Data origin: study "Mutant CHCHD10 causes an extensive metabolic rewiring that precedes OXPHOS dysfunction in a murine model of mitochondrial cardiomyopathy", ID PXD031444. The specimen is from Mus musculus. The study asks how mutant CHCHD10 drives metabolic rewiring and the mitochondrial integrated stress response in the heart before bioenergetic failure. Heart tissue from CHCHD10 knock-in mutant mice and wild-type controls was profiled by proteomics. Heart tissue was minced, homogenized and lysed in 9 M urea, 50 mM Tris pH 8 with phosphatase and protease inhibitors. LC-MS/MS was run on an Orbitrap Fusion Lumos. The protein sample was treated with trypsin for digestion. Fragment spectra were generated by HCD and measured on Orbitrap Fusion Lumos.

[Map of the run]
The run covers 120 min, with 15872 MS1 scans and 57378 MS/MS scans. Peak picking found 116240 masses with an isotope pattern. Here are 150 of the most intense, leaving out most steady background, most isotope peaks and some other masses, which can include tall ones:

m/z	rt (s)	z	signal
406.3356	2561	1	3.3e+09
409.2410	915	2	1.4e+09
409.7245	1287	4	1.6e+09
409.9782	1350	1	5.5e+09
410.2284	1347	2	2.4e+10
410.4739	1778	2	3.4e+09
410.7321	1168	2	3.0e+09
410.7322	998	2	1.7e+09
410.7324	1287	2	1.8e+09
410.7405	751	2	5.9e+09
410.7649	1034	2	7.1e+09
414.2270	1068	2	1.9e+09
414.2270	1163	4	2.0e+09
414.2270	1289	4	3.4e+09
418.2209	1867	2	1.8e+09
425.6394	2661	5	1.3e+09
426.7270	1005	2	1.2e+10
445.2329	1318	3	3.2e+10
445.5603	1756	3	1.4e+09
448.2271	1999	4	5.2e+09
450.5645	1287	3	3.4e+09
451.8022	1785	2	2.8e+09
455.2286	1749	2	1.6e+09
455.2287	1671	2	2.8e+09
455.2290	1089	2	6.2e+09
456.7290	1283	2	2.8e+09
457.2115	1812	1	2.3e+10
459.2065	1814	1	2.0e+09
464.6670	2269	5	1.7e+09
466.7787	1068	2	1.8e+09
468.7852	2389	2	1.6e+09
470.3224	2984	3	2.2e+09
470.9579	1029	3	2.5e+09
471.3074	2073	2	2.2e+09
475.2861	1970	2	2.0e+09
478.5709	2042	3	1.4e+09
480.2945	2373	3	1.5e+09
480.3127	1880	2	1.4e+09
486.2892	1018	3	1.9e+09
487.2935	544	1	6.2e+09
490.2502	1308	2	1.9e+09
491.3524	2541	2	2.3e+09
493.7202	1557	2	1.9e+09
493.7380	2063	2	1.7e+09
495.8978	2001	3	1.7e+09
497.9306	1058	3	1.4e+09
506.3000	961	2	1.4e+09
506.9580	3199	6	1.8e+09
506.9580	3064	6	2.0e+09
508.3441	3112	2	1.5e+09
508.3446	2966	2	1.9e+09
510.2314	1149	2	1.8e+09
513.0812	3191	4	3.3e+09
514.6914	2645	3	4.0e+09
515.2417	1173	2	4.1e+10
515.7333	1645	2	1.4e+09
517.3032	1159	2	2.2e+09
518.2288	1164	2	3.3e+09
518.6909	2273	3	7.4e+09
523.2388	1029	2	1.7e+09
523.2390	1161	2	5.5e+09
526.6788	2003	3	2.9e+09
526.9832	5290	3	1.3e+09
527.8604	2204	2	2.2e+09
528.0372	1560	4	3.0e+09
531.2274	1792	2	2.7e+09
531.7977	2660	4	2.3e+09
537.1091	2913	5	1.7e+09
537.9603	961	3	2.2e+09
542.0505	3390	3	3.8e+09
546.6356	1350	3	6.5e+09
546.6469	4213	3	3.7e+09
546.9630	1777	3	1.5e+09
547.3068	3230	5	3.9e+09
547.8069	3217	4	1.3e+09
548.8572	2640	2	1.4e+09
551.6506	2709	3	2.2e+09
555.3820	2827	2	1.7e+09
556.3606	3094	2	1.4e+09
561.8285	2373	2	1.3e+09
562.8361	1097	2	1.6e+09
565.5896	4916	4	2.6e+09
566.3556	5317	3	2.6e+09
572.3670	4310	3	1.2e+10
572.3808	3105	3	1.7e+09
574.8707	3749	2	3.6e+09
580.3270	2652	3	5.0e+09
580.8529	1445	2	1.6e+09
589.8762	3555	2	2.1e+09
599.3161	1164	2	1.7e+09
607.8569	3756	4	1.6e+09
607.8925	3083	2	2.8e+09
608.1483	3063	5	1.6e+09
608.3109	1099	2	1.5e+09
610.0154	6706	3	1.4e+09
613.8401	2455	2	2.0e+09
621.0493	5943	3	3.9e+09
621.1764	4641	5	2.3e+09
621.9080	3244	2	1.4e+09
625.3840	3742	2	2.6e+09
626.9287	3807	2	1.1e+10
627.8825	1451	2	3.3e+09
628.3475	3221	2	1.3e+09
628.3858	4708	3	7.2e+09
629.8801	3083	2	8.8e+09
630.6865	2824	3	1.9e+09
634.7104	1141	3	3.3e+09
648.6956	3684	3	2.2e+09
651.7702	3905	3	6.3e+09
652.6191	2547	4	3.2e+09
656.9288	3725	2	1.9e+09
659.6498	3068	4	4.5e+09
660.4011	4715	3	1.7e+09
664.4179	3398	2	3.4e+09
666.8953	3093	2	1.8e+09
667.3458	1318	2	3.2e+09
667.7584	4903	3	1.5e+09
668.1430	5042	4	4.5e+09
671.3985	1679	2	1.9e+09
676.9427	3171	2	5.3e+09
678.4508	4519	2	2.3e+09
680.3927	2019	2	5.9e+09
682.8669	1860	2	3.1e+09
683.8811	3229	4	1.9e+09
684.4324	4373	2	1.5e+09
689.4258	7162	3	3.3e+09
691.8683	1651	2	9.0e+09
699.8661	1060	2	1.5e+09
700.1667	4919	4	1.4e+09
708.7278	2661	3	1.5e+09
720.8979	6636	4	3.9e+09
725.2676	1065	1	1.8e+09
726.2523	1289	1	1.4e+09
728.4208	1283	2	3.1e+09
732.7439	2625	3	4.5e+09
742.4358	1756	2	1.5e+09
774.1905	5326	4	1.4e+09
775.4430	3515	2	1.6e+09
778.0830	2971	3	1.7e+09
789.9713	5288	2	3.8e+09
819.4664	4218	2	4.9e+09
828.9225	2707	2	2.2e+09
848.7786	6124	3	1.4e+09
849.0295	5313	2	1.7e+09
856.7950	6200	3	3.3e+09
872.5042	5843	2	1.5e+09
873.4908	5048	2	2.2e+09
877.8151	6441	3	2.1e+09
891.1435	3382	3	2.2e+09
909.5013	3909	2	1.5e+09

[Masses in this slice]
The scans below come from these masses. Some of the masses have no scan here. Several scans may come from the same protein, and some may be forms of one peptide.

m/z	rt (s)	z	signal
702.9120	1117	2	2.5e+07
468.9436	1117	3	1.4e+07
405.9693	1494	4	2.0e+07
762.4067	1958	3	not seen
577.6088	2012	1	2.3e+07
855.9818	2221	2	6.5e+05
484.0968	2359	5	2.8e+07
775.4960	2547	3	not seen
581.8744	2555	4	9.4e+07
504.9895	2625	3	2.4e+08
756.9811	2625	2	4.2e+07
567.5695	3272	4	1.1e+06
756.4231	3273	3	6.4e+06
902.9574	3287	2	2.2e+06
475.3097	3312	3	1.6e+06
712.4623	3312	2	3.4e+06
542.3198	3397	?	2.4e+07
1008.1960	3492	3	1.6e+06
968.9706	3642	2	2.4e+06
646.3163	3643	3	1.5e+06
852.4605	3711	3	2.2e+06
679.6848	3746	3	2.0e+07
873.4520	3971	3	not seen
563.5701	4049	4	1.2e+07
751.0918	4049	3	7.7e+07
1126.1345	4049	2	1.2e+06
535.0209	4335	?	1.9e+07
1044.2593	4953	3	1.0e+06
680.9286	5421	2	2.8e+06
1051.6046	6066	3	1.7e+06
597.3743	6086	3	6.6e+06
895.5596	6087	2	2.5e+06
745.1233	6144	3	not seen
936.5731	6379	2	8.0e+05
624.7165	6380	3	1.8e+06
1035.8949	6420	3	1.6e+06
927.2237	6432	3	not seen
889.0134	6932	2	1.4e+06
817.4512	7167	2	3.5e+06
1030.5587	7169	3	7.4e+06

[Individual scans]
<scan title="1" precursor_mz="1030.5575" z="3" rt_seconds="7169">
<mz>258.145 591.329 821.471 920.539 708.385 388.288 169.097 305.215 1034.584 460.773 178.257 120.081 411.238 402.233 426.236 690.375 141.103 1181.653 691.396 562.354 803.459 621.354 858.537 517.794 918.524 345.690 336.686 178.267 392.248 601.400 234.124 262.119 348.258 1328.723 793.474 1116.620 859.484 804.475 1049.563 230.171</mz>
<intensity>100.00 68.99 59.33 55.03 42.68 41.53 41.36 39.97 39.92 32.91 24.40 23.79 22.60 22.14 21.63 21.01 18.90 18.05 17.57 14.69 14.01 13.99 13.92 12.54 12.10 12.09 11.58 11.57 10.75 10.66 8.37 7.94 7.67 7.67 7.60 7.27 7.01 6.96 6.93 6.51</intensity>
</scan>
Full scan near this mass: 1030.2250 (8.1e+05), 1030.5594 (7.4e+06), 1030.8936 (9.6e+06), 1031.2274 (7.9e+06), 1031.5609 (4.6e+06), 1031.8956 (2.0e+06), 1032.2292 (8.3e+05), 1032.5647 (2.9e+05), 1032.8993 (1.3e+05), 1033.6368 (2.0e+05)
Peak assignments:
* 120.08 = Imm-F
* 141.10 = internal PA-CO
* 169.10 = internal PA
* 234.12 = internal NF-CO
* 258.15 = y3
* 262.12 = internal NF
* 305.22 = whole tag
* 392.25 = b1
* 426.24 = y5
* 562.35 = internal EK[+304.2071]
* 601.40 = internal K[+304.2071]PA
* 621.35 = b4
* 690.38 = b5-H2O
* 691.40 = internal EEK[+304.2071]
* 708.39 = b5
* 793.47 = a6
* 803.46 = b6-H2O
* 804.48 = internal LEEK[+304.2071]
* 821.47 = b6
* 858.54 = y6
* 920.54 = b7
* 1034.58 = b8
* 1116.62 = y8
* 1181.65 = b9
* 1328.72 = b10
Sequence: [+304.2071]-SAGTSLVNFFSSLMNLEEK[+304.2071]PAPAA
Confidence: near certain
Lower-ranked matches: none found
From: Apolipoprotein A-II (Apoa2, P09813)

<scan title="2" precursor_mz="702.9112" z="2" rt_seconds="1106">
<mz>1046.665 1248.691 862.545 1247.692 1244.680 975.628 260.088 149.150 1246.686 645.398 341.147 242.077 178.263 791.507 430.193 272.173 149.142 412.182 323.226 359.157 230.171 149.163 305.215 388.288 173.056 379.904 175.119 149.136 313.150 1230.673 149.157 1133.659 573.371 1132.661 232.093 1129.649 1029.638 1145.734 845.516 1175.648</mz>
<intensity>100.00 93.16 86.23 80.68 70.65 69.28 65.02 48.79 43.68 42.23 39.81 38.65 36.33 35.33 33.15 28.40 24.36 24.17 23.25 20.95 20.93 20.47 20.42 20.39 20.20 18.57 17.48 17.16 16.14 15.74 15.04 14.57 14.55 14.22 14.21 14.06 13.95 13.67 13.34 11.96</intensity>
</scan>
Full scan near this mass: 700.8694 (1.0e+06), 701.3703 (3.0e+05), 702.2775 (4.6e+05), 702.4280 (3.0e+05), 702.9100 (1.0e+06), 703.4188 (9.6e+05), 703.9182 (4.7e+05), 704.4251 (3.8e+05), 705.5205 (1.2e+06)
Peak assignments:
* 173.06 = b2
* 175.12 = y1
* 232.09 = a3
* 242.08 = b3-H2O
* 260.09 = b3
* 272.17 = y2
* 305.22 = whole tag
* 341.15 = b4-H2O
* 359.16 = b4
* 412.18 = b5-H2O
* 430.19 = b5
* 573.37 = y8++
* 645.40 = y10++
* 791.51 = y4
* 845.52 = y5-NH3
* 862.55 = y5
* 975.63 = y6
* 1029.64 = y7-NH3
* 1046.67 = y7
* 1133.66 = b9
* 1145.73 = y8
Sequence: DGSVAIASK[+304.2071]PR
Confidence: near certain
Lower-ranked matches: none found
From: Succinyl-CoA:3-ketoacid coenzyme A transferase 1, mitochondrial (Oxct1, Q9D0K2)

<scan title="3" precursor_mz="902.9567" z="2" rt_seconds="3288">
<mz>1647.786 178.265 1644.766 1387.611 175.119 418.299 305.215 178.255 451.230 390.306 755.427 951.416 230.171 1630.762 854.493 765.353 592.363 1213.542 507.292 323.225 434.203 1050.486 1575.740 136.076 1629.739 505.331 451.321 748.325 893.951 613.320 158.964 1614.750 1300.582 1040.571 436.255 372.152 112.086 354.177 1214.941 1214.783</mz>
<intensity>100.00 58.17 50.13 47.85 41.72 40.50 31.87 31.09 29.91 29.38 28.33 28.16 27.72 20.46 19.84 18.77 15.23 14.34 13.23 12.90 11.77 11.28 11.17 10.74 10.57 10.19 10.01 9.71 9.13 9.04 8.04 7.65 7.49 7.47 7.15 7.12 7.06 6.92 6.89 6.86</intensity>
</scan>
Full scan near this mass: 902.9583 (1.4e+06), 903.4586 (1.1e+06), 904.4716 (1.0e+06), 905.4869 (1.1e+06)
Peak assignments:
* 112.09 = Imm-R-NH3
* 136.08 = Imm-Y
* 175.12 = y1
* 305.22 = whole tag
* 372.15 = internal GENA
* 390.31 = a1
* 418.30 = b1
* 434.20 = y3-NH3
* 451.23 = y3
* 505.33 = b2
* 592.36 = b3
* 748.33 = y6-NH3
* 755.43 = b4
* 765.35 = y6
* 854.49 = b5
* 893.95 = precursor-H2O++
* 951.42 = y8
* 1050.49 = y9
* 1213.54 = y10
* 1300.58 = y11
* 1387.61 = y12
Sequence: [+304.2071]-ISSYVGENAEFER
Confidence: near certain
Lower-ranked matches: none found
From: Succinyl-CoA:3-ketoacid coenzyme A transferase 1, mitochondrial (Oxct1, Q9D0K2)

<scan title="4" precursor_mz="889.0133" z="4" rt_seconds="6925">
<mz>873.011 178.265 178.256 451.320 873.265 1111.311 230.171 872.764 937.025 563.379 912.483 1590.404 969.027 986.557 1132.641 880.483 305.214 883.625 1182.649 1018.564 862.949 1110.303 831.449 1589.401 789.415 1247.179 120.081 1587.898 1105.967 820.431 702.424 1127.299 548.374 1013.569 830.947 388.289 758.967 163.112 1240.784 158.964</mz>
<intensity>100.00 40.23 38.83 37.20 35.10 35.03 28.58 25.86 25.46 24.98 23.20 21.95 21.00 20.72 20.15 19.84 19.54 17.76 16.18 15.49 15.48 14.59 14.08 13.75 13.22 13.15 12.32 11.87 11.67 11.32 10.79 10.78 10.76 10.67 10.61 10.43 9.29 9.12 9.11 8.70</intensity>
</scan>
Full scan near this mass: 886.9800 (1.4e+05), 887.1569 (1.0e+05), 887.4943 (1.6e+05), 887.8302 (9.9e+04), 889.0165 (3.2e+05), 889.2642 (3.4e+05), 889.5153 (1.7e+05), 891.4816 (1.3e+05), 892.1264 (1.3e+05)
Peak assignments: no assignments
Sequence: unassigned

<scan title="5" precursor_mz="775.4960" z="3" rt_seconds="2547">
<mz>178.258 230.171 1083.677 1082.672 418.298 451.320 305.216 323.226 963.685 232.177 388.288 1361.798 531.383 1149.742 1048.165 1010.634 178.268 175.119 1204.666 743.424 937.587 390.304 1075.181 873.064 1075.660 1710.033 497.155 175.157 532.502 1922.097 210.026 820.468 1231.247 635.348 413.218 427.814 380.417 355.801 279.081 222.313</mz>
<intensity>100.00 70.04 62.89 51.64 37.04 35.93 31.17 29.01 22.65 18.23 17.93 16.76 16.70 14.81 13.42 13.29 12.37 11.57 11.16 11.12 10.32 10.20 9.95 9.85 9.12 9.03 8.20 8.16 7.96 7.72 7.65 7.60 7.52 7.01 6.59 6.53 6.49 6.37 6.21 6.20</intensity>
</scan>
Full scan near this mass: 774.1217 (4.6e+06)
Peak assignments:
* 305.22 = whole tag
* 390.30 = a1
* 418.30 = b1
* 451.32 = y1
* 531.38 = b2
* 743.42 = y3
* 873.06 = b7++
* 937.59 = b8++
* 963.69 = b3
* 1149.74 = b5
* 1361.80 = y6
Sequence: [+304.2071]-LIK[+304.2071]GEK[+304.2071]YEK[+304.2071]
Confidence: near certain
Lower-ranked matches: none found
From: Succinyl-CoA:3-ketoacid coenzyme A transferase 1, mitochondrial (Oxct1, Q9D0K2)

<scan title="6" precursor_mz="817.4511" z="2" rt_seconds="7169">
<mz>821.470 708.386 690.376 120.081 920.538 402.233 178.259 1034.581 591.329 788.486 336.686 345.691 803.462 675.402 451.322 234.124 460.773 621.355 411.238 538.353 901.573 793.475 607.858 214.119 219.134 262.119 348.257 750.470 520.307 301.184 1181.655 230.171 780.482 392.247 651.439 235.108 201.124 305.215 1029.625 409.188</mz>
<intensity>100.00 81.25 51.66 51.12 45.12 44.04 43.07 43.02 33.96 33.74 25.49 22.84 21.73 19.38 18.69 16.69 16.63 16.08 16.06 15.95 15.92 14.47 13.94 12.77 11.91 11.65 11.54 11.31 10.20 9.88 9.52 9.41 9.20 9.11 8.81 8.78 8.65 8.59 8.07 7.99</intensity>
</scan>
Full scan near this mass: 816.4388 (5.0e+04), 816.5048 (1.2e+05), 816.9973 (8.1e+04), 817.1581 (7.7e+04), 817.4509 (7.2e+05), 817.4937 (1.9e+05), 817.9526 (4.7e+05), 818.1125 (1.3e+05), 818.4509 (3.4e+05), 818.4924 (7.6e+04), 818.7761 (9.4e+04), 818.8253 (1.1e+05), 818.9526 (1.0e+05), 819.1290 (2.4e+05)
Compared with scan 1, this peptide measures about 1455.76 Da lighter. The two peak together, so the shorter may have broken off the longer in the ion source. Recurring here: scan 1's b1, b4, b5, b6, b7, b8 and b9.
Peak assignments:
* 120.08 = Imm-F
* 201.12 = y2-H2O
* 214.12 = internal VN
* 219.13 = y2
* 234.12 = internal NF-CO
* 235.11 = internal FS
* 262.12 = internal NF
* 305.22 = whole tag
* 392.25 = b1
* 409.19 = internal NFF
* 520.31 = b3
* 621.36 = b4
* 690.38 = b5-H2O
* 708.39 = b5
* 793.48 = a6
* 803.46 = b6-H2O
* 821.47 = b6
* 920.54 = b7
* 1034.58 = b8
* 1181.66 = b9
Sequence: [+304.2071]-SAGTSLVNFFSSL
Confidence: very likely
Lower-ranked matches: none found
From: Apolipoprotein A-II (Apoa2, P09813)

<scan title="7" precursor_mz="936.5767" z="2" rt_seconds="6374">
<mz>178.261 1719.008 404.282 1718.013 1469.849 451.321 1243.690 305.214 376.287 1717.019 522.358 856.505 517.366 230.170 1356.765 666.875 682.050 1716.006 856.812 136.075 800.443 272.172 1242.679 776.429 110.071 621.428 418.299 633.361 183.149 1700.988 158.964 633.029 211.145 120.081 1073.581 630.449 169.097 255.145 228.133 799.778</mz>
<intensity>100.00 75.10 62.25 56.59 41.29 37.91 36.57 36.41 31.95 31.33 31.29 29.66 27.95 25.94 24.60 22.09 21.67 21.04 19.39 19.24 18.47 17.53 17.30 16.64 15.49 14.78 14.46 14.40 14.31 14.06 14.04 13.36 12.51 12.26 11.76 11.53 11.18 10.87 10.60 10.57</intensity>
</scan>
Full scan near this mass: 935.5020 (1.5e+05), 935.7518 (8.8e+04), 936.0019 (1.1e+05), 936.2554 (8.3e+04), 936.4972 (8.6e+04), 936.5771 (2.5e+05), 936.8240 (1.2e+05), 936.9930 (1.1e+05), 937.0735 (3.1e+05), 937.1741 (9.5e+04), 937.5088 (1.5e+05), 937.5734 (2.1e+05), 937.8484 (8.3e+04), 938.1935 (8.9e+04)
Peak assignments:
* 120.08 = Imm-F
* 255.15 = y2-NH3
* 272.17 = y2
* 305.21 = whole tag
* 376.29 = a1
* 404.28 = b1
* 517.37 = b2
* 630.45 = b3
* 856.51 = y7
* 1242.68 = y11
Sequence: [+304.2071]-VLLGLSEPIFQVPR
Confidence: very likely
Lower-ranked matches: none found
From: Mitofusin-1 (Mfn1, Q811U4)

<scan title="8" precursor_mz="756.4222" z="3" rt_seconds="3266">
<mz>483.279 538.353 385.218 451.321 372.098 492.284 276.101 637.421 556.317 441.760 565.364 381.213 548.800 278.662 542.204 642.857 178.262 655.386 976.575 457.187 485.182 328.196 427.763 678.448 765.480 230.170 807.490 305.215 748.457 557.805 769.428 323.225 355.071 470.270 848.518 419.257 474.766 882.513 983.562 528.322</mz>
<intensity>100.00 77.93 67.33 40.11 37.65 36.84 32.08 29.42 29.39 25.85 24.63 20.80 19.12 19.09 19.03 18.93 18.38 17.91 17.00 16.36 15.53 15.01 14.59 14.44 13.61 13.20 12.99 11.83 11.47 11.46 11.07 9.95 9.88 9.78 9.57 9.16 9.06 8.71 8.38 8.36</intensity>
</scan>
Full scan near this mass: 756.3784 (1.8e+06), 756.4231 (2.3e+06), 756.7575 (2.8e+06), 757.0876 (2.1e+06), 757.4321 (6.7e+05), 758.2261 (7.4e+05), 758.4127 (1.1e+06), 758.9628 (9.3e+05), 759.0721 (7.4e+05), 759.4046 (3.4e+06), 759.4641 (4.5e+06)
Peak assignments:
* 278.66 = b3++
* 305.22 = whole tag
* 328.20 = b4++
* 385.22 = b5++
* 419.26 = b2
* 441.76 = b6++
* 451.32 = y1
* 483.28 = b7-H2O++
* 492.28 = b7++
* 528.32 = a3
* 538.35 = y2
* 556.32 = b3
* 637.42 = y3
* 642.86 = y9++
* 655.39 = b4
* 748.46 = y4-NH3
* 765.48 = y4
* 769.43 = b5
* 882.51 = b6
* 983.56 = b7
Sequence: [+304.2071]-GGHVNLTM[+15.9949]LGAMQVSK[+304.2071]
Confidence: very likely
Lower-ranked matches: none found
From: Succinyl-CoA:3-ketoacid coenzyme A transferase 1, mitochondrial (Oxct1, Q9D0K2)

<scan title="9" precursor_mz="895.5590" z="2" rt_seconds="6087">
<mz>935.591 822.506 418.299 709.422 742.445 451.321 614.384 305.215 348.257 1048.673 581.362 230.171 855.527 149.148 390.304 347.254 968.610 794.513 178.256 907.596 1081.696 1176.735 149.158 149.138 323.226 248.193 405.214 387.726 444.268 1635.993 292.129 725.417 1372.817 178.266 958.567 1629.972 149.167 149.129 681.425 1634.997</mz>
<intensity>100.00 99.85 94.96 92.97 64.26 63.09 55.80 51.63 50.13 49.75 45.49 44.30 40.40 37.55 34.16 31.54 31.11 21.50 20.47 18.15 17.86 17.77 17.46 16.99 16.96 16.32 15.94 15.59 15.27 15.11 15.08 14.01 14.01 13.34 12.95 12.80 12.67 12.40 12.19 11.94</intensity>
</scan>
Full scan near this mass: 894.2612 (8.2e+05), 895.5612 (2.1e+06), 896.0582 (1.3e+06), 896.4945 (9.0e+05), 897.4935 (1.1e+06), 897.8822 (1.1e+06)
Peak assignments:
* 292.13 = internal YQ
* 305.22 = whole tag
* 390.30 = a1
* 405.21 = internal YQL
* 418.30 = b1
* 451.32 = y1
* 581.36 = b2
* 614.38 = y2
* 681.43 = a3
* 709.42 = b3
* 725.42 = y3-NH3
* 742.45 = y3
* 794.51 = a4
* 822.51 = b4
* 855.53 = y4
* 907.60 = a5
* 935.59 = b5
* 968.61 = y5
* 1048.67 = b6
* 1081.70 = y6
* 1176.74 = b7
* 1372.82 = y8
Sequence: [+304.2071]-LYQLLIQYK[+304.2071]
Confidence: near certain
Lower-ranked matches: none found
From: Regulator of microtubule dynamics protein 1 (Rmdn1, Q9DCV4)

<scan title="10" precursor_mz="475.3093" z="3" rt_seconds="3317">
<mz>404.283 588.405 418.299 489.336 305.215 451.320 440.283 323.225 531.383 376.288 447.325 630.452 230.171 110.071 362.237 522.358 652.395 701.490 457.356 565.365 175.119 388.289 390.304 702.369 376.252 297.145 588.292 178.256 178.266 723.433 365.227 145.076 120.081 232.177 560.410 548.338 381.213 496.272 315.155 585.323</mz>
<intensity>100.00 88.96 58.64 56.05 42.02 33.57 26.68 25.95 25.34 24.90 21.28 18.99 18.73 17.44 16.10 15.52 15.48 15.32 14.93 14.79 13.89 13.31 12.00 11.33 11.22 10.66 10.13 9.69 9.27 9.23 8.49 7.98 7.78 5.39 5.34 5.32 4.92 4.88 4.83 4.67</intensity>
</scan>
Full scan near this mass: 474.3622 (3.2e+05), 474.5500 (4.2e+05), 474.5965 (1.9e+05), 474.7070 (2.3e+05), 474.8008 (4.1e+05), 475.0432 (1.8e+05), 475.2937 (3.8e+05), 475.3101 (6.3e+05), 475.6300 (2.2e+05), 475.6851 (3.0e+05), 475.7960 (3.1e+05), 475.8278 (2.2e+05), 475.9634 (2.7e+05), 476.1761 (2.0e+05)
Peak assignments:
* 305.22 = whole tag
* 390.30 = a1
* 418.30 = b1
* 451.32 = y1
* 489.34 = b2
* 548.34 = y2-NH3
* 560.41 = a3
* 565.37 = y2
* 588.41 = b3
* 652.40 = y3
* 701.49 = b4
* 723.43 = y4
Sequence: [+304.2071]-LAVIASNK[+304.2071]
Confidence: near certain
Lower-ranked matches: none found
From: Large ribosomal subunit protein uL13m (Mrpl13, Q9D1P0)

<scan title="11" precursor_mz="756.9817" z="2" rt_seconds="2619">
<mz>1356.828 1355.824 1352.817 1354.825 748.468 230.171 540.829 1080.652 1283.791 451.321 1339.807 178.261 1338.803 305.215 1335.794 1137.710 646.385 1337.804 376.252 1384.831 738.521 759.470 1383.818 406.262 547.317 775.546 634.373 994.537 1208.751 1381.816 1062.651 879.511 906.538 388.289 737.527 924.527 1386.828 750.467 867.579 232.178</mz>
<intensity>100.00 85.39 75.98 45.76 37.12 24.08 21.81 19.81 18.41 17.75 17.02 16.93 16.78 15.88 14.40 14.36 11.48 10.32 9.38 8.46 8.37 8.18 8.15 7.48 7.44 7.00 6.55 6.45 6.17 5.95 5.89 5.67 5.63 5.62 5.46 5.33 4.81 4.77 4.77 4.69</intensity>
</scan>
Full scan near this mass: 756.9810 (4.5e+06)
Peak assignments:
* 305.22 = whole tag
* 376.25 = b1
* 451.32 = y1
* 547.32 = b3
* 646.39 = b4
* 748.47 = precursor-NH3++
* 759.47 = b5
* 867.58 = y4
* 906.54 = b6
* 1137.71 = y7
Sequence: [+304.2071]-AGNVIFRK[+304.2071]
Confidence: near certain
Lower-ranked matches: none found
From: Succinyl-CoA:3-ketoacid coenzyme A transferase 1, mitochondrial (Oxct1, Q9D0K2)

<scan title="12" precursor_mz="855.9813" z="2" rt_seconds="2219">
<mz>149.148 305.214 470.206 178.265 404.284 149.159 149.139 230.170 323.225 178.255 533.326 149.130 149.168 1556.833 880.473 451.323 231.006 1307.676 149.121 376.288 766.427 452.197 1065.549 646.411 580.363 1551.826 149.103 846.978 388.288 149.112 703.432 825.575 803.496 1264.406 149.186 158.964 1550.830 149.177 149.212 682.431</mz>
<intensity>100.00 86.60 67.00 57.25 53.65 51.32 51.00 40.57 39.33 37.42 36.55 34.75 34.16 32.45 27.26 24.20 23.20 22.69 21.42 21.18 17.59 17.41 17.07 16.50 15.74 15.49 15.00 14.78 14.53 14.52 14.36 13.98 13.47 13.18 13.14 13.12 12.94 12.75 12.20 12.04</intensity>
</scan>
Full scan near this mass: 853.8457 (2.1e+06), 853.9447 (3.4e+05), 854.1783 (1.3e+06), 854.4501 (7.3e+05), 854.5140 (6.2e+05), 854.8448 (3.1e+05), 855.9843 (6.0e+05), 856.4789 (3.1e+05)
Peak assignments:
* 305.21 = whole tag
* 376.29 = a1
* 404.28 = b1
* 451.32 = y1
* 533.33 = b2
* 580.36 = y2
* 646.41 = b3
* 703.43 = b4
* 766.43 = y4
* 846.98 = precursor-H2O++
* 880.47 = y5
* 1065.55 = y7
* 1307.68 = y9
Sequence: [+304.2071]-VELGQNGEEK[+304.2071]
Confidence: near certain
Lower-ranked matches: none found
From: CapZ-interacting protein (Rcsd1, Q3UZA1)

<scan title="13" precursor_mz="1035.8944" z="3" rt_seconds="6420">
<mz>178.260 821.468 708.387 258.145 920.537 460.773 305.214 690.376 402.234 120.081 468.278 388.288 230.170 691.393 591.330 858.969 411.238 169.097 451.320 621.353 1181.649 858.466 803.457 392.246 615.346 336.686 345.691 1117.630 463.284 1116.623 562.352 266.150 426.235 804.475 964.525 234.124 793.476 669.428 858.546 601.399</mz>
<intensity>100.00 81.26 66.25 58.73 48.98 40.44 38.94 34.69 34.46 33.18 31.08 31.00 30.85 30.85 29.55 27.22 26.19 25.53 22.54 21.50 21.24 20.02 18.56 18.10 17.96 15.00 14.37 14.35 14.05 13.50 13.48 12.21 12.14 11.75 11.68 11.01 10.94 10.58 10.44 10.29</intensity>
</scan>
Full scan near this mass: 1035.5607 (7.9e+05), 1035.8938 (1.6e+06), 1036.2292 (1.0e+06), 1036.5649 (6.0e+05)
Relative to scan 1, the neutral mass is about 16.01 Da heavier. The peaks in common include that scan's b4, b5, b6, b7, b9, y3, y5 and y8.
Peak assignments:
* 120.08 = Imm-F
* 169.10 = internal PA
* 258.15 = y3
* 266.15 = internal PAP
* 305.21 = whole tag
* 392.25 = b1
* 426.24 = y5
* 463.28 = b2
* 562.35 = internal EK[+304.2071]
* 601.40 = internal K[+304.2071]PA
* 621.35 = b4
* 690.38 = b5-H2O
* 691.39 = internal EEK[+304.2071]
* 708.39 = b5
* 793.48 = a6
* 803.46 = b6-H2O
* 804.48 = internal LEEK[+304.2071]
* 821.47 = b6
* 920.54 = b7
* 1116.62 = y8
* 1117.63 = y8 isotope
* 1181.65 = b9
Sequence: [+304.2071]-SAGTSLVNFFSSLM[+15.9949]NLEEK[+304.2071]PAPAA
Confidence: very likely
Lower-ranked matches: none found
From: Apolipoprotein A-II (Apoa2, P09813)

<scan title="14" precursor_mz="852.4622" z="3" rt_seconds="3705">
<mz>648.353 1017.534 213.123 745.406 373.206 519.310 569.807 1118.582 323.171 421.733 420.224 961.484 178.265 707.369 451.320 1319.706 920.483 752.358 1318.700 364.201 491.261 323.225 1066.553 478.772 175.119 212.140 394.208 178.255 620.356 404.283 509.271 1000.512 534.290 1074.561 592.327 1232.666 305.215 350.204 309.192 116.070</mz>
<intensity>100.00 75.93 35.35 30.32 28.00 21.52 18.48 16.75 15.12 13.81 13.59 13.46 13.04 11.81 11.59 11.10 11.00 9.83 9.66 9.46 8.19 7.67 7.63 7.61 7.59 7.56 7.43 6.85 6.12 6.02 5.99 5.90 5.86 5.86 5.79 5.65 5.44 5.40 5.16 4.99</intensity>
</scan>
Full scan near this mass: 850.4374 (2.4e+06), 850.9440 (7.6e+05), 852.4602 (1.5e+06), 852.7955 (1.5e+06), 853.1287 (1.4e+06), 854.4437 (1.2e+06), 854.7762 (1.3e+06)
Peak assignments:
* 175.12 = y1
* 305.22 = whole tag
* 323.17 = internal PPQ
* 394.21 = internal PPQA
* 404.28 = b1
* 420.22 = internal PPPQ
* 491.26 = internal PPPQA
* 509.27 = y11++
* 519.31 = b2
* 620.36 = a3
* 648.35 = b3
* 707.37 = y7
* 745.41 = b4
* 920.48 = y10
* 1000.51 = y11-NH3
* 1017.53 = y11
* 1118.58 = y12
* 1318.70 = y14
* 1319.71 = y14 isotope
Sequence: [+304.2071]-VDEPPPQAVSLTPGGVSSSALSR
Confidence: very likely
Lower-ranked matches: none found
From: Endothelial cell-selective adhesion molecule (Esam, Q925F2)

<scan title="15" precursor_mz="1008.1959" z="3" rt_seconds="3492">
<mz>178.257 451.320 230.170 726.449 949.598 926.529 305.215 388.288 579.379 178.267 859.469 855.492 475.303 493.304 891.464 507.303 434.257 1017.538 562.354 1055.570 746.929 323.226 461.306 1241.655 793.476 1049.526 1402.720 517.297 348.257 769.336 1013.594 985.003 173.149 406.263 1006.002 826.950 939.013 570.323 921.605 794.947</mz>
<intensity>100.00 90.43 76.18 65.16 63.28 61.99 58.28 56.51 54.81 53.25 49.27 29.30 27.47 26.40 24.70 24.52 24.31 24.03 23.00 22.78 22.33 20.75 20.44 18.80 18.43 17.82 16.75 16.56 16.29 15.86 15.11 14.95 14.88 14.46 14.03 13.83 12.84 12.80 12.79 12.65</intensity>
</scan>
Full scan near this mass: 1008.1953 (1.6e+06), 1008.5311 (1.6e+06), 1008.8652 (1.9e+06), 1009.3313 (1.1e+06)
Peak assignments:
* 305.22 = whole tag
* 406.26 = a1
* 434.26 = b1
* 451.32 = y1
* 507.30 = b3++
* 517.30 = b2-CH4SO
* 562.35 = y2-NH3
* 579.38 = y2
* 726.45 = y3
* 826.95 = b9++
* 855.49 = y4
* 891.46 = b10++
* 926.53 = y5
* 949.60 = b3-CH4SO
* 1013.59 = b3
* 1055.57 = y6
* 1241.66 = y7
Sequence: [+304.2071]-EM[+15.9949]K[+304.2071]PPTSQEEWEAEFQK[+304.2071]
Confidence: near certain
Lower-ranked matches: none found
From: Heme A synthase COX15 (Cox15, Q8BJ03)

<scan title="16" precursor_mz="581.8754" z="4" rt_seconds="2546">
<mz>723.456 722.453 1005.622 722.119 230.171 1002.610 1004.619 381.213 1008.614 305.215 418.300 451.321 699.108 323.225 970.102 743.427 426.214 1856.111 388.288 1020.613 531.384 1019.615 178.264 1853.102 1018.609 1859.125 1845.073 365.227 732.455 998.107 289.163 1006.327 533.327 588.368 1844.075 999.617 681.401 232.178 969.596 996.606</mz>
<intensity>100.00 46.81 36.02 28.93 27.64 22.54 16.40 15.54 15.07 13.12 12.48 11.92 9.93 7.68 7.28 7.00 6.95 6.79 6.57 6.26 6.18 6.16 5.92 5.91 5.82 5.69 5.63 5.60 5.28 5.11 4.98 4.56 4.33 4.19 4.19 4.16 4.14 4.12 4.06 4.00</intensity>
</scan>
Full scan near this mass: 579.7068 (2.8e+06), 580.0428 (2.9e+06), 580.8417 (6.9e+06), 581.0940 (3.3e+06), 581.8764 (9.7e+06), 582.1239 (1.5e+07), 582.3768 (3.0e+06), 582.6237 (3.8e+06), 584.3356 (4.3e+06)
The same neutral mass as scan 5, in a different charge state and at about the same time. Recurring here: that scan's b1, b2, y1 and y3.
Peak assignments:
* 305.22 = whole tag
* 418.30 = b1
* 451.32 = y1
* 531.38 = b2
* 588.37 = y4++
* 681.40 = y6++
* 743.43 = y3
Sequence: [+304.2071]-LIK[+304.2071]GEK[+304.2071]YEK[+304.2071]
Confidence: very likely
Lower-ranked matches: none found
From: Succinyl-CoA:3-ketoacid coenzyme A transferase 1, mitochondrial (Oxct1, Q9D0K2)

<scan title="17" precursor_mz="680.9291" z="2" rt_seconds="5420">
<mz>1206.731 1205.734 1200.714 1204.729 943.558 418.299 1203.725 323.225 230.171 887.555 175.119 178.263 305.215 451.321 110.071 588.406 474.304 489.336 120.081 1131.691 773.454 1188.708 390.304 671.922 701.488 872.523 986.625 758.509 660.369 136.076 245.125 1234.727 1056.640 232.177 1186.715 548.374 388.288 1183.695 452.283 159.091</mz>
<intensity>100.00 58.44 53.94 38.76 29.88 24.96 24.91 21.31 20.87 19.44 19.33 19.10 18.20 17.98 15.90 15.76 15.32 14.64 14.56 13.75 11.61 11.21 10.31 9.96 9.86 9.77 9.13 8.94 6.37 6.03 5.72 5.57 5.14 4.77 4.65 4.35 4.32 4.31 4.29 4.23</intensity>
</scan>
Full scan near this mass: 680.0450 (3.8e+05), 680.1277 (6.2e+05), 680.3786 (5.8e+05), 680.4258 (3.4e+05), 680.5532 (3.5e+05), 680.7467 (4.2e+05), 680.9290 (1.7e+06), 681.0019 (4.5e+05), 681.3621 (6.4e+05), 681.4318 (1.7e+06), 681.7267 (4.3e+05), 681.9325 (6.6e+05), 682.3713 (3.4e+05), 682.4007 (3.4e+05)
Peak assignments:
* 175.12 = y1
* 245.13 = y2-NH3
* 305.22 = whole tag
* 390.30 = a1
* 418.30 = b1
* 474.30 = y4
* 489.34 = b2
* 588.41 = b3
* 660.37 = y6
* 671.92 = precursor-H2O++
* 701.49 = b4
* 758.51 = b5
* 773.45 = y7
* 872.52 = y8
* 887.56 = b6
* 943.56 = y9
* 986.63 = b7
Sequence: [+304.2071]-LAVIGEVLSR
Confidence: near certain
Lower-ranked matches: none found
From: Mitofusin-1 (Mfn1, Q811U4)

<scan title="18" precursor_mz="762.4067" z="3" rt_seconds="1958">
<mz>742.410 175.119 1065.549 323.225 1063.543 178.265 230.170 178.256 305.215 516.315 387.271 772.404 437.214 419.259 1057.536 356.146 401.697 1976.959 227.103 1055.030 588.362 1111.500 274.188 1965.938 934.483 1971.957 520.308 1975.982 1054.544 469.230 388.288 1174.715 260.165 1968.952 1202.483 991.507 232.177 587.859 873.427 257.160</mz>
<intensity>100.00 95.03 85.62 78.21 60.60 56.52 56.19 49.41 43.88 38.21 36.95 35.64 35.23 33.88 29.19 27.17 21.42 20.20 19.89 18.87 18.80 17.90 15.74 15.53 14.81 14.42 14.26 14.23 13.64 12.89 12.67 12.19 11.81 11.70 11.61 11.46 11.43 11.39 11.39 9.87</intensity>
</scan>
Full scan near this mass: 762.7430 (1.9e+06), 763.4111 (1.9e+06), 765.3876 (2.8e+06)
Peak assignments:
* 175.12 = y1
* 257.16 = y2-NH3
* 274.19 = y2
* 305.22 = whole tag
* 356.15 = internal PEE
* 387.27 = y3
* 419.26 = b1
* 469.23 = internal PEEL
* 516.32 = y4
* 520.31 = b2
* 587.86 = y7++
* 742.41 = y6
* 772.40 = b8++
* 1111.50 = b7
* 1174.72 = y7
Sequence: [+304.2071]-NTC[+57.0215]NSTEK[+304.2071]PEELVR
Confidence: near certain
Lower-ranked matches: none found
From: CapZ-interacting protein (Rcsd1, Q3UZA1)

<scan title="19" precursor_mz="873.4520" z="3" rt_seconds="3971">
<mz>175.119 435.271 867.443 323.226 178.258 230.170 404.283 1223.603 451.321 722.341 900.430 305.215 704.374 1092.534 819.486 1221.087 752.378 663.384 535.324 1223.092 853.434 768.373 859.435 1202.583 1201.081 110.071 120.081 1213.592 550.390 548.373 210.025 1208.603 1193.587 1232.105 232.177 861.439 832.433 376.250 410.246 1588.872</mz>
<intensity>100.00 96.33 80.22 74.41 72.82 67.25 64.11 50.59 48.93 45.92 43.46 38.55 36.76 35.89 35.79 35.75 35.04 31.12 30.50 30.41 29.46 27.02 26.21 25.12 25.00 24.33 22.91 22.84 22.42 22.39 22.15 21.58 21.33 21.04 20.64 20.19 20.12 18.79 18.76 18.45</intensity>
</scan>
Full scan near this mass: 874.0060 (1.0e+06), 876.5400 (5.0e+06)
Peak assignments:
* 120.08 = Imm-F
* 175.12 = y1
* 305.22 = whole tag
* 404.28 = b1
* 410.25 = y6++
* 435.27 = y3
* 663.38 = y5
* 722.34 = b9++
* 819.49 = y6
* 867.44 = precursor-H2O+++
* 900.43 = b12++
* 1092.53 = b15++
Sequence: [+304.2071]-VYSMEEREDQIDRLDFIR
Confidence: very likely
Lower-ranked matches: none found
From: Mitofusin-1 (Mfn1, Q811U4)

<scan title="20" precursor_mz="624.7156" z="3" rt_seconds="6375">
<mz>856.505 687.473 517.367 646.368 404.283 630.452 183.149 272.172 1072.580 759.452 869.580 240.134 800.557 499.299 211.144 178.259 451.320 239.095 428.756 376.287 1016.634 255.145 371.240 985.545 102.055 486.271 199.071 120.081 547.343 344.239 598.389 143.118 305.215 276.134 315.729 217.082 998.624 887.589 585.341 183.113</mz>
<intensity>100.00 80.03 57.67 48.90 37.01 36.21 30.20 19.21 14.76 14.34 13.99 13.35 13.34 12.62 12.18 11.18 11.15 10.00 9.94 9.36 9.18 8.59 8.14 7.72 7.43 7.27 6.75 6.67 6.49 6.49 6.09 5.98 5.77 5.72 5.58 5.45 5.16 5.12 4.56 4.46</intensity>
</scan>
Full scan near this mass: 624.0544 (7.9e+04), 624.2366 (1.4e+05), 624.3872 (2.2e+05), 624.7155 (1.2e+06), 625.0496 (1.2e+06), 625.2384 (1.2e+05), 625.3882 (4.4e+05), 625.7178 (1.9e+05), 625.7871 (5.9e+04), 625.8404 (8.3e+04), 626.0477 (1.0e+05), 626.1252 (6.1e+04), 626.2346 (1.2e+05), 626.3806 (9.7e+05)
Same neutral mass as scan 7, in a different charge state and at about the same time. The peaks in common include scan 7's b1, b2, b3, y2 and y7.
Peak assignments:
* 102.06 = Imm-E
* 120.08 = Imm-F
* 183.15 = internal PI-CO
* 199.07 = internal SE-H2O
* 211.14 = internal PI
* 217.08 = internal SE
* 255.15 = y2-NH3
* 272.17 = y2
* 276.13 = internal FQ
* 305.22 = whole tag
* 371.24 = y3
* 376.29 = a1
* 404.28 = b1
* 428.76 = y7++
* 486.27 = internal PIFQ
* 499.30 = y4
* 517.37 = b2
* 585.34 = internal PIFQV
* 630.45 = b3
* 646.37 = y5
* 687.47 = b4
* 759.45 = y6
* 800.56 = b5
* 856.51 = y7
* 869.58 = b6-H2O
* 887.59 = b6
* 985.55 = y8
* 998.62 = b7-H2O
* 1016.63 = b7
* 1072.58 = y9
Sequence: [+304.2071]-VLLGLSEPIFQVPR
Confidence: near certain
Lower-ranked matches: none found
From: Mitofusin-1 (Mfn1, Q811U4)

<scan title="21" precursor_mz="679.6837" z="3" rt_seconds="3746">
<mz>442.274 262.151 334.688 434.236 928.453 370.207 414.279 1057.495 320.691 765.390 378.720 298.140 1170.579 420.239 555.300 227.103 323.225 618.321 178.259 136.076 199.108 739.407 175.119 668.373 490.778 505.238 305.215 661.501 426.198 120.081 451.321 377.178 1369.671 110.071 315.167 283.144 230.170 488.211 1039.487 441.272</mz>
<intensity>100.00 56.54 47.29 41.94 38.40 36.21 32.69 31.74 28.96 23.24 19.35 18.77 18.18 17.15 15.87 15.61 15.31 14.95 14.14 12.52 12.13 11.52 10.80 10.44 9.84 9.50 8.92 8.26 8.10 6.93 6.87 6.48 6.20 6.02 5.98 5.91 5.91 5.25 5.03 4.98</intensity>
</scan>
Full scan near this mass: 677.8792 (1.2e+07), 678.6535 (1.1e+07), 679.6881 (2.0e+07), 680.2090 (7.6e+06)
Peak assignments:
* 110.07 = Imm-H
* 120.08 = Imm-F
* 136.08 = Imm-Y
* 175.12 = y1
* 199.11 = internal PE-CO
* 227.10 = internal PE
* 262.15 = y2
* 298.14 = internal PEA
* 305.22 = whole tag
* 334.69 = b3++
* 370.21 = b4++
* 377.18 = y3
* 414.28 = a1
* 426.20 = internal PEAQ
* 434.24 = b5++
* 442.27 = b1
* 488.21 = y4-NH3
* 490.78 = b6++
* 505.24 = y4
* 555.30 = b7++
* 618.32 = y5
* 668.37 = b3
* 739.41 = b4
* 765.39 = y6
* 928.45 = y7
* 1039.49 = y8-H2O
* 1057.50 = y8
* 1170.58 = y9
* 1369.67 = y11
Sequence: [+304.2071]-HPEAQLEYFIQDSR
Confidence: near certain
Lower-ranked matches: none found
From: Malonate--CoA ligase ACSF3, mitochondrial (Acsf3, Q3URE1)

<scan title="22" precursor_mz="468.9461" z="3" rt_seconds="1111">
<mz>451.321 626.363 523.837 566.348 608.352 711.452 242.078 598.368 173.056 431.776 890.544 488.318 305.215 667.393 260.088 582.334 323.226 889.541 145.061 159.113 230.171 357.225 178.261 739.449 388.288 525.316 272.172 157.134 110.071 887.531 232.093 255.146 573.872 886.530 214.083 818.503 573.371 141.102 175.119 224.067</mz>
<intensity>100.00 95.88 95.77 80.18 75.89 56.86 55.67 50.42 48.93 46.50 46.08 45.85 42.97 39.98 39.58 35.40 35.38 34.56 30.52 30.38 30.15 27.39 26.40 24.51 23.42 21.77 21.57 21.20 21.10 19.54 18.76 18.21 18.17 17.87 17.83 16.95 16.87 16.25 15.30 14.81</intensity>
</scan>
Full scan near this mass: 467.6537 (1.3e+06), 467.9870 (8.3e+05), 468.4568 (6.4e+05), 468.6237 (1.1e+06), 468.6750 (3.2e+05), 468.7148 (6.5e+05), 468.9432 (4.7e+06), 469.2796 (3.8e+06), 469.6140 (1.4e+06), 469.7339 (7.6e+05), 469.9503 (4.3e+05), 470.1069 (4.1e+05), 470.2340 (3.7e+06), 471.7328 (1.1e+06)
Same neutral mass as scan 2, at another charge and at about the same time. The peaks in common include scan 2's b2, b3, y1, y2 and y8++.
Peak assignments:
* 145.06 = a2
* 173.06 = b2
* 175.12 = y1
* 232.09 = a3
* 242.08 = b3-H2O
* 255.15 = y2-NH3
* 260.09 = b3
* 272.17 = y2
* 305.22 = whole tag
* 431.78 = y5++
* 488.32 = y6++
* 523.84 = y7++
* 573.37 = y8++
* 573.87 = y8++ isotope
Sequence: DGSVAIASK[+304.2071]PR
Confidence: near certain
Lower-ranked matches: none found
From: Succinyl-CoA:3-ketoacid coenzyme A transferase 1, mitochondrial (Oxct1, Q9D0K2)

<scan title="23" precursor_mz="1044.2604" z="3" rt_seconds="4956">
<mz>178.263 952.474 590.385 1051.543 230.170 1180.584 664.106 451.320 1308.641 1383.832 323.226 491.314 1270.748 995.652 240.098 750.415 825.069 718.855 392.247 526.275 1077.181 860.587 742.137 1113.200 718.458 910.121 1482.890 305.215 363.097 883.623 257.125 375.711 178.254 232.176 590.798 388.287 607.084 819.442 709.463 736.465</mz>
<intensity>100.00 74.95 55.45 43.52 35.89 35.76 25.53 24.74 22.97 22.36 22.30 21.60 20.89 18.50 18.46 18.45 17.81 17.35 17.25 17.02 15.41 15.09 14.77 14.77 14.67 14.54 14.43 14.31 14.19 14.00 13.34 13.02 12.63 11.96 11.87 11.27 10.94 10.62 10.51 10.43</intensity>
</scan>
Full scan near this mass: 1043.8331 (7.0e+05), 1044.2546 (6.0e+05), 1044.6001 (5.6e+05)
Peak assignments:
* 257.13 = internal QQ
* 305.22 = whole tag
* 363.10 = internal C[+57.0215]SD
* 392.25 = b1
* 451.32 = y1
* 491.31 = b2
* 590.39 = b3
* 750.42 = b4
* 819.44 = b5-H2O
* 883.62 = y2
* 952.47 = b6
* 1051.54 = b7
* 1180.58 = b8
* 1270.75 = y5
* 1308.64 = b9
* 1383.83 = y6
* 1482.89 = y7
Sequence: [+304.2071]-SVVC[+57.0215]SDVEQQVIVIEEEK[+304.2071]K[+304.2071]
Confidence: near certain
Lower-ranked matches: none found
From: Probable ATP-dependent RNA helicase DDX46 (Ddx46, Q569Z5)

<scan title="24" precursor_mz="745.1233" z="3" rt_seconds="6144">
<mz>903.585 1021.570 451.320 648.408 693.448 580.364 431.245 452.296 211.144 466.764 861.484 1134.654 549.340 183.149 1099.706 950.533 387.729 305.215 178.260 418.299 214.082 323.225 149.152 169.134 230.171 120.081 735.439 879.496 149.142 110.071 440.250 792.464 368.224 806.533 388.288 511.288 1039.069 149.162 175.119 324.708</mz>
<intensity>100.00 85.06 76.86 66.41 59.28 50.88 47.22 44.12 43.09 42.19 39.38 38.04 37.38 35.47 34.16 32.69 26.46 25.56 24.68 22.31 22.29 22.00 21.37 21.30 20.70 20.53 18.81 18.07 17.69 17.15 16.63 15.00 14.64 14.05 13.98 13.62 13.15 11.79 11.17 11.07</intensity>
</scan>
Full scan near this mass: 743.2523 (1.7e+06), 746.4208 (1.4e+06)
Peak assignments:
* 183.15 = internal LP-CO
* 211.14 = internal LP
* 305.22 = whole tag
* 418.30 = b1
* 451.32 = y1
* 452.30 = y5++
* 549.34 = b2
* 580.36 = y2
* 648.41 = b3
* 693.45 = y3
* 735.44 = b4
* 792.46 = b5
* 806.53 = y4
* 861.48 = b6-H2O
* 879.50 = b6
* 903.59 = y5
* 950.53 = b7
* 1021.57 = b8
* 1099.71 = y7
* 1134.65 = b9
Sequence: [+304.2071]-LMVSGSAALPVPLLEK[+304.2071]
Confidence: near certain
Lower-ranked matches: none found
From: Malonate--CoA ligase ACSF3, mitochondrial (Acsf3, Q3URE1)

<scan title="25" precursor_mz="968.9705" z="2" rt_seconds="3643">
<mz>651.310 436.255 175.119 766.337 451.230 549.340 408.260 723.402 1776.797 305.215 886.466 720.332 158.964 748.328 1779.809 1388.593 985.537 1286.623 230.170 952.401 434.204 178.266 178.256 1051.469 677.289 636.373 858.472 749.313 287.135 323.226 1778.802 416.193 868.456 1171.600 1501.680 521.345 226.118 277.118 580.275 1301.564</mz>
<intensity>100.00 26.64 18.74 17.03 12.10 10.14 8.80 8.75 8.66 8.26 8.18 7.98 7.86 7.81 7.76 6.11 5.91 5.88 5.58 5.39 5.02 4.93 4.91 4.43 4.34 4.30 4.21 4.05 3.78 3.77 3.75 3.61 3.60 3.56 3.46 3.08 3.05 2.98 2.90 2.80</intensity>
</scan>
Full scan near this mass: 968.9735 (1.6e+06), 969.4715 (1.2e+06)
Peak assignments:
* 175.12 = y1
* 277.12 = internal EF
* 287.14 = y2-NH3
* 305.22 = whole tag
* 408.26 = a1
* 434.20 = y3-NH3
* 436.26 = b1
* 451.23 = y3
* 521.35 = a2
* 549.34 = b2
* 580.28 = y4
* 636.37 = b3
* 651.31 = y5
* 723.40 = b4
* 748.33 = y6-H2O
* 749.31 = y6-NH3
* 766.34 = y6
* 858.47 = a5
* 868.46 = b5-H2O
* 886.47 = b5
* 952.40 = y8
* 985.54 = b6
* 1051.47 = y9
* 1171.60 = b8
* 1286.62 = b9
* 1301.56 = y11
* 1388.59 = y12
* 1501.68 = y13
Sequence: [+304.2071]-MISSYVGEN[+0.9840]AEFER
Confidence: near certain
Lower-ranked matches: none found
From: Succinyl-CoA:3-ketoacid coenzyme A transferase 1, mitochondrial (Oxct1, Q9D0K2)

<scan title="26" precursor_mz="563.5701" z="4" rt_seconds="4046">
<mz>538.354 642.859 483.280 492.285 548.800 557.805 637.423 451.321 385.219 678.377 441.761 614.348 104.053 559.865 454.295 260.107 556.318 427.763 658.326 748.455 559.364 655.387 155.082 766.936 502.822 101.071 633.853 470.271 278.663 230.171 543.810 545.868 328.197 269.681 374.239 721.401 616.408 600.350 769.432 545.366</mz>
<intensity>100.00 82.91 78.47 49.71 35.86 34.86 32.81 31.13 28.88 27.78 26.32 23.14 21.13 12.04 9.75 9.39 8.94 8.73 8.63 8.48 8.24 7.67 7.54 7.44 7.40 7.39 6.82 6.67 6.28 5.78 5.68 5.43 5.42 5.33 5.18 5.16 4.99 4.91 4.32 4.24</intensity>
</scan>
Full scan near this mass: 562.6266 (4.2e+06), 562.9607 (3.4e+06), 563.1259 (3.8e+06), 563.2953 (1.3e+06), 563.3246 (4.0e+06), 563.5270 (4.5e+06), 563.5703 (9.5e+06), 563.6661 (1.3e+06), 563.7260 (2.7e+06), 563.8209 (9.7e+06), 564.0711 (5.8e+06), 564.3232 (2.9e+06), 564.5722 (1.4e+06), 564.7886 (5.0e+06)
Relative to scan 8, the neutral mass is about 15.99 Da lighter. Shared peaks include that scan's b4++, b5, b5++, b6++, b7++, y1, y2 and y3.
Peak assignments:
* 101.07 = Imm-Q
* 104.05 = Imm-M
* 260.11 = internal MQ
* 269.68 = y2++
* 278.66 = b3++
* 328.20 = b4++
* 374.24 = y4-H2O++
* 385.22 = b5++
* 441.76 = b6++
* 451.32 = y1
* 483.28 = b7-H2O++
* 492.29 = b7++
* 538.35 = y2
* 548.80 = b8-H2O++
* 556.32 = b3
* 557.81 = b8++
* 614.35 = b9++
* 633.85 = b10-H2O++
* 637.42 = y3
* 642.86 = b10++
* 655.39 = b4
* 678.38 = b11++
* 748.46 = y4-NH3
* 769.43 = b5
Sequence: [+304.2071]-GGHVNLTMLGAMQVSK[+304.2071]
Confidence: near certain
Lower-ranked matches: none found
From: Succinyl-CoA:3-ketoacid coenzyme A transferase 1, mitochondrial (Oxct1, Q9D0K2)

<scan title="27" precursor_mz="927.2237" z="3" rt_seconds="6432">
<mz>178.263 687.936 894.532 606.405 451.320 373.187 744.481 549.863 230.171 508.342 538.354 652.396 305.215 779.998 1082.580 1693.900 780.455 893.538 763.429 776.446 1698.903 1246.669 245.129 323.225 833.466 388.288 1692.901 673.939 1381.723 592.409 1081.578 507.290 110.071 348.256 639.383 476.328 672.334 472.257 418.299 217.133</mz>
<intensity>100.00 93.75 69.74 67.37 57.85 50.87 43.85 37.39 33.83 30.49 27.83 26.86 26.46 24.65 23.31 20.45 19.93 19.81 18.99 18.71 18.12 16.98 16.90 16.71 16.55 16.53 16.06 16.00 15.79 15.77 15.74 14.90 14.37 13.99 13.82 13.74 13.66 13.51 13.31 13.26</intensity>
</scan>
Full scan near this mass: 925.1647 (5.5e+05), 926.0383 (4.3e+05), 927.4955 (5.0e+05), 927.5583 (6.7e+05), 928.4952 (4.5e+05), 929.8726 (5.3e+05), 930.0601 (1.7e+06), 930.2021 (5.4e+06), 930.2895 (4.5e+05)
Peak assignments:
* 305.22 = whole tag
* 451.32 = y1
* 476.33 = b3++
* 538.35 = y2
* 549.86 = b4++
* 606.41 = b5++
* 652.40 = y3
* 687.94 = b6++
* 744.48 = b7++
* 763.43 = y4-NH3
* 780.00 = b8++
* 780.46 = y4
* 893.54 = y5
* 894.53 = b10++
Sequence: [+304.2071]-K[+304.2071]LTFLYLANDVIQNSK[+304.2071]
Confidence: near certain
Lower-ranked matches: none found
From: Regulation of nuclear pre-mRNA domain-containing protein 1B (Rprd1b, Q9CSU0) (or a close relative)

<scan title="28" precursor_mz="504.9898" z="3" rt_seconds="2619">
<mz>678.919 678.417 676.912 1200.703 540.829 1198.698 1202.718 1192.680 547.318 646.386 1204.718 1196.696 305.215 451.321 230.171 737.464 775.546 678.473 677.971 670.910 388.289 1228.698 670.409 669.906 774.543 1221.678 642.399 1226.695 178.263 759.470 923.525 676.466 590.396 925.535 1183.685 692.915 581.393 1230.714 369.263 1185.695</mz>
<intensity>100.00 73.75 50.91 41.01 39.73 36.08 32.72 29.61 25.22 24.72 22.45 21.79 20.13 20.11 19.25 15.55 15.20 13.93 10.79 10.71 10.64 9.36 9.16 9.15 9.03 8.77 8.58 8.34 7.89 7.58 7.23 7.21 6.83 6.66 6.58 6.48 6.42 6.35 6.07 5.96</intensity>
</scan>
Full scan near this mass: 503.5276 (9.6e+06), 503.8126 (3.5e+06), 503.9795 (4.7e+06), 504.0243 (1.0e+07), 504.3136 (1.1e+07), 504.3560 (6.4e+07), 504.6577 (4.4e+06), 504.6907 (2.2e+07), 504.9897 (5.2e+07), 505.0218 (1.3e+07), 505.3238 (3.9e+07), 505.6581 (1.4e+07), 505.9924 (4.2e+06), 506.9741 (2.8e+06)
The same neutral mass as scan 11, at another charge and at about the same time. Recurring here: scan 11's b3, b4, b5 and y1.
Peak assignments:
* 305.22 = whole tag
* 451.32 = y1
* 547.32 = b3
* 590.40 = y2-NH3
* 646.39 = b4
* 737.46 = y3-NH3
* 759.47 = b5
Sequence: [+304.2071]-AGNVIFRK[+304.2071]
Confidence: very likely
Lower-ranked matches: none found
From: Succinyl-CoA:3-ketoacid coenzyme A transferase 1, mitochondrial (Oxct1, Q9D0K2)

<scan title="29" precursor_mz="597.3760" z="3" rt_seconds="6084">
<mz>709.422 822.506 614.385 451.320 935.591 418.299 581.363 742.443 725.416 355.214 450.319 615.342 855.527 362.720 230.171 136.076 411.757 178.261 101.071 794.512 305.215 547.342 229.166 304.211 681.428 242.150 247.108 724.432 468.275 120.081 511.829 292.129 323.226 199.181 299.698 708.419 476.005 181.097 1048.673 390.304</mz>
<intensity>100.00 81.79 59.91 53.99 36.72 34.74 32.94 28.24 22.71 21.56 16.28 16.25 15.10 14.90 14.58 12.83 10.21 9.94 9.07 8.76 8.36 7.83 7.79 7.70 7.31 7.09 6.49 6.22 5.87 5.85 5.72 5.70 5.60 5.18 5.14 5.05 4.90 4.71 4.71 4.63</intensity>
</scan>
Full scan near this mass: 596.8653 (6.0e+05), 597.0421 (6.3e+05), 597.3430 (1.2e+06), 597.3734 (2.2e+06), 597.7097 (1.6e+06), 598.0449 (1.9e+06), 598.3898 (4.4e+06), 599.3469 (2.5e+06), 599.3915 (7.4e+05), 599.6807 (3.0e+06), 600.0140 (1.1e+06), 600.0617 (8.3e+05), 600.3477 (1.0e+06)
Same neutral mass as scan 9, at another charge and at about the same time. Recurring here: scan 9's b3, b4, b5, b6, y1, y2, y3 and y4.
Peak assignments:
* 101.07 = Imm-Q
* 136.08 = Imm-Y
* 242.15 = internal QL
* 292.13 = internal YQ
* 305.22 = whole tag
* 390.30 = a1
* 418.30 = b1
* 451.32 = y1
* 581.36 = b2
* 614.39 = y2
* 681.43 = a3
* 709.42 = b3
* 724.43 = y3-H2O
* 725.42 = y3-NH3
* 742.44 = y3
* 794.51 = a4
* 822.51 = b4
* 855.53 = y4
* 935.59 = b5
* 1048.67 = b6
Sequence: [+304.2071]-LYQLLIQYK[+304.2071]
Confidence: near certain
Lower-ranked matches: none found
From: Regulator of microtubule dynamics protein 1 (Rmdn1, Q9DCV4)

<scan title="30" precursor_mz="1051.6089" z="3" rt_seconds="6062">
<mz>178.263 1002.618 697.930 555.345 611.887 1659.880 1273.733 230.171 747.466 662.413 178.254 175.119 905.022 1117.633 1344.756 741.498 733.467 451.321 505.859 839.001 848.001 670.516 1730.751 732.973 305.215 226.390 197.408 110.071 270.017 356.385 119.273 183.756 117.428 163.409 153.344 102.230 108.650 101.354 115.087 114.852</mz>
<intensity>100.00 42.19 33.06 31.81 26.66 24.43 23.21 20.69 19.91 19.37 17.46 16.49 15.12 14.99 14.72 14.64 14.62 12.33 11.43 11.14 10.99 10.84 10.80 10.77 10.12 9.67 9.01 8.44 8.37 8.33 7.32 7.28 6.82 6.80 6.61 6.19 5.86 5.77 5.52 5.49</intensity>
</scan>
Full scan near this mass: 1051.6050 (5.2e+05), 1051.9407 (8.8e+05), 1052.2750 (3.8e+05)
Peak assignments:
* 175.12 = y1
* 305.22 = whole tag
* 555.35 = b5++
* 611.89 = b6++
* 662.41 = b7++
* 697.93 = b8++
* 741.50 = y7
* 747.47 = b9++
* 839.00 = b11-H2O++
* 848.00 = b11++
* 905.02 = b12++
* 1002.62 = y9
* 1117.63 = y10
* 1273.73 = y12
* 1344.76 = y13
* 1659.88 = y16
Sequence: [+304.2071]-TGVK[+304.2071]DLTAVSNNAGVDNFGLGLLLR
Confidence: near certain
Lower-ranked matches: none found
From: Succinyl-CoA:3-ketoacid coenzyme A transferase 1, mitochondrial (Oxct1, Q9D0K2)

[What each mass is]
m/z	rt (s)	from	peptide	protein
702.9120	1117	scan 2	DGSVAIASK[+304.2071]PR	Oxct1
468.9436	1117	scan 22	DGSVAIASK[+304.2071]PR	Oxct1
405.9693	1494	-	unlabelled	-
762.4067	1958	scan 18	[+304.2071]-NTC[+57.0215]NSTEK[+304.2071]PEELVR	Rcsd1
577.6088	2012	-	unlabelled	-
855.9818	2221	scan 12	[+304.2071]-VELGQNGEEK[+304.2071]	Rcsd1
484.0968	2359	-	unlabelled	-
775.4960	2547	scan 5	[+304.2071]-LIK[+304.2071]GEK[+304.2071]YEK[+304.2071]	Oxct1
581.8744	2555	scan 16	[+304.2071]-LIK[+304.2071]GEK[+304.2071]YEK[+304.2071]	Oxct1
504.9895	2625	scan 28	[+304.2071]-AGNVIFRK[+304.2071]	Oxct1
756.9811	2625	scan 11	[+304.2071]-AGNVIFRK[+304.2071]	Oxct1
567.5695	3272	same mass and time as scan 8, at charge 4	[+304.2071]-GGHVNLTM[+15.9949]LGAMQVSK[+304.2071]	Oxct1
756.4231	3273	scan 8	[+304.2071]-GGHVNLTM[+15.9949]LGAMQVSK[+304.2071]	Oxct1
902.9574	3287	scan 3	[+304.2071]-ISSYVGENAEFER	Oxct1
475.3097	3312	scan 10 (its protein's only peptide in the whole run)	[+304.2071]-LAVIASNK[+304.2071]	Mrpl13 (rests on one peptide)
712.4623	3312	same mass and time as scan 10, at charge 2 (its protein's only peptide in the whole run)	[+304.2071]-LAVIASNK[+304.2071]	Mrpl13 (rests on one peptide)
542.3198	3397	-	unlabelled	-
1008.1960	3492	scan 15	[+304.2071]-EM[+15.9949]K[+304.2071]PPTSQEEWEAEFQK[+304.2071]	Cox15
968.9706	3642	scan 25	[+304.2071]-MISSYVGEN[+0.9840]AEFER	Oxct1
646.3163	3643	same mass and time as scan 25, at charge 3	[+304.2071]-MISSYVGEN[+0.9840]AEFER	Oxct1
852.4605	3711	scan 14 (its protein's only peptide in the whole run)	[+304.2071]-VDEPPPQAVSLTPGGVSSSALSR	Esam (rests on one peptide)
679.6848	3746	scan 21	[+304.2071]-HPEAQLEYFIQDSR	Acsf3
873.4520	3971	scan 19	[+304.2071]-VYSMEEREDQIDRLDFIR	Mfn1
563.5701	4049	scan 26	[+304.2071]-GGHVNLTMLGAMQVSK[+304.2071]	Oxct1
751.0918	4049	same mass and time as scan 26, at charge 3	[+304.2071]-GGHVNLTMLGAMQVSK[+304.2071]	Oxct1
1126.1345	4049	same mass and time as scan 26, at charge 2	[+304.2071]-GGHVNLTMLGAMQVSK[+304.2071]	Oxct1
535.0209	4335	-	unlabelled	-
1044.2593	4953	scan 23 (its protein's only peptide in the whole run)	[+304.2071]-SVVC[+57.0215]SDVEQQVIVIEEEK[+304.2071]K[+304.2071]	Ddx46 (rests on one peptide)
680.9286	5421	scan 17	[+304.2071]-LAVIGEVLSR	Mfn1
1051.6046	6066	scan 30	[+304.2071]-TGVK[+304.2071]DLTAVSNNAGVDNFGLGLLLR	Oxct1
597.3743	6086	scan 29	[+304.2071]-LYQLLIQYK[+304.2071]	Rmdn1
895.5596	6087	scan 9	[+304.2071]-LYQLLIQYK[+304.2071]	Rmdn1
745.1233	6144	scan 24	[+304.2071]-LMVSGSAALPVPLLEK[+304.2071]	Acsf3
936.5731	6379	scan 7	[+304.2071]-VLLGLSEPIFQVPR	Mfn1
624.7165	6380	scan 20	[+304.2071]-VLLGLSEPIFQVPR	Mfn1
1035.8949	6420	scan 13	[+304.2071]-SAGTSLVNFFSSLM[+15.9949]NLEEK[+304.2071]PAPAA	Apoa2
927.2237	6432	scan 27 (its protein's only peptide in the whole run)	[+304.2071]-K[+304.2071]LTFLYLANDVIQNSK[+304.2071]	Rprd1b (or a close relative) (rests on one peptide)
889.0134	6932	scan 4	unlabelled	-
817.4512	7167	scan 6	[+304.2071]-SAGTSLVNFFSSL	Apoa2
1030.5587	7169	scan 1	[+304.2071]-SAGTSLVNFFSSLMNLEEK[+304.2071]PAPAA	Apoa2

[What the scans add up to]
- Scans 1, 6 and 13: 2 peptides of Apolipoprotein A-II (Apoa2, P09813). These scans cover residues 78-101 of its 102 residues.
- Scans 2, 3, 5, 8, 11, 16, 22, 25, 26, 28 and 30: 7 peptides of Succinyl-CoA:3-ketoacid coenzyme A transferase 1, mitochondrial (Oxct1, Q9D0K2). These scans cover residues 80-104, 111-124, 177-187, 218-225, 269-277 and 391-406 of its 520 residues.
- Scans 7, 17, 19 and 20: 3 peptides of Mitofusin-1 (Mfn1, Q811U4). These scans cover residues 64-73, 367-384 and 544-557 of its 741 residues.
- Scans 12 and 18: 2 peptides of CapZ-interacting protein (Rcsd1, Q3UZA1). These scans cover residues 58-67 and 242-255 of its 412 residues.
- Scans 21 and 24: 2 peptides of Malonate--CoA ligase ACSF3, mitochondrial (Acsf3, Q3URE1). These scans cover residues 129-142 and 327-342 of its 583 residues.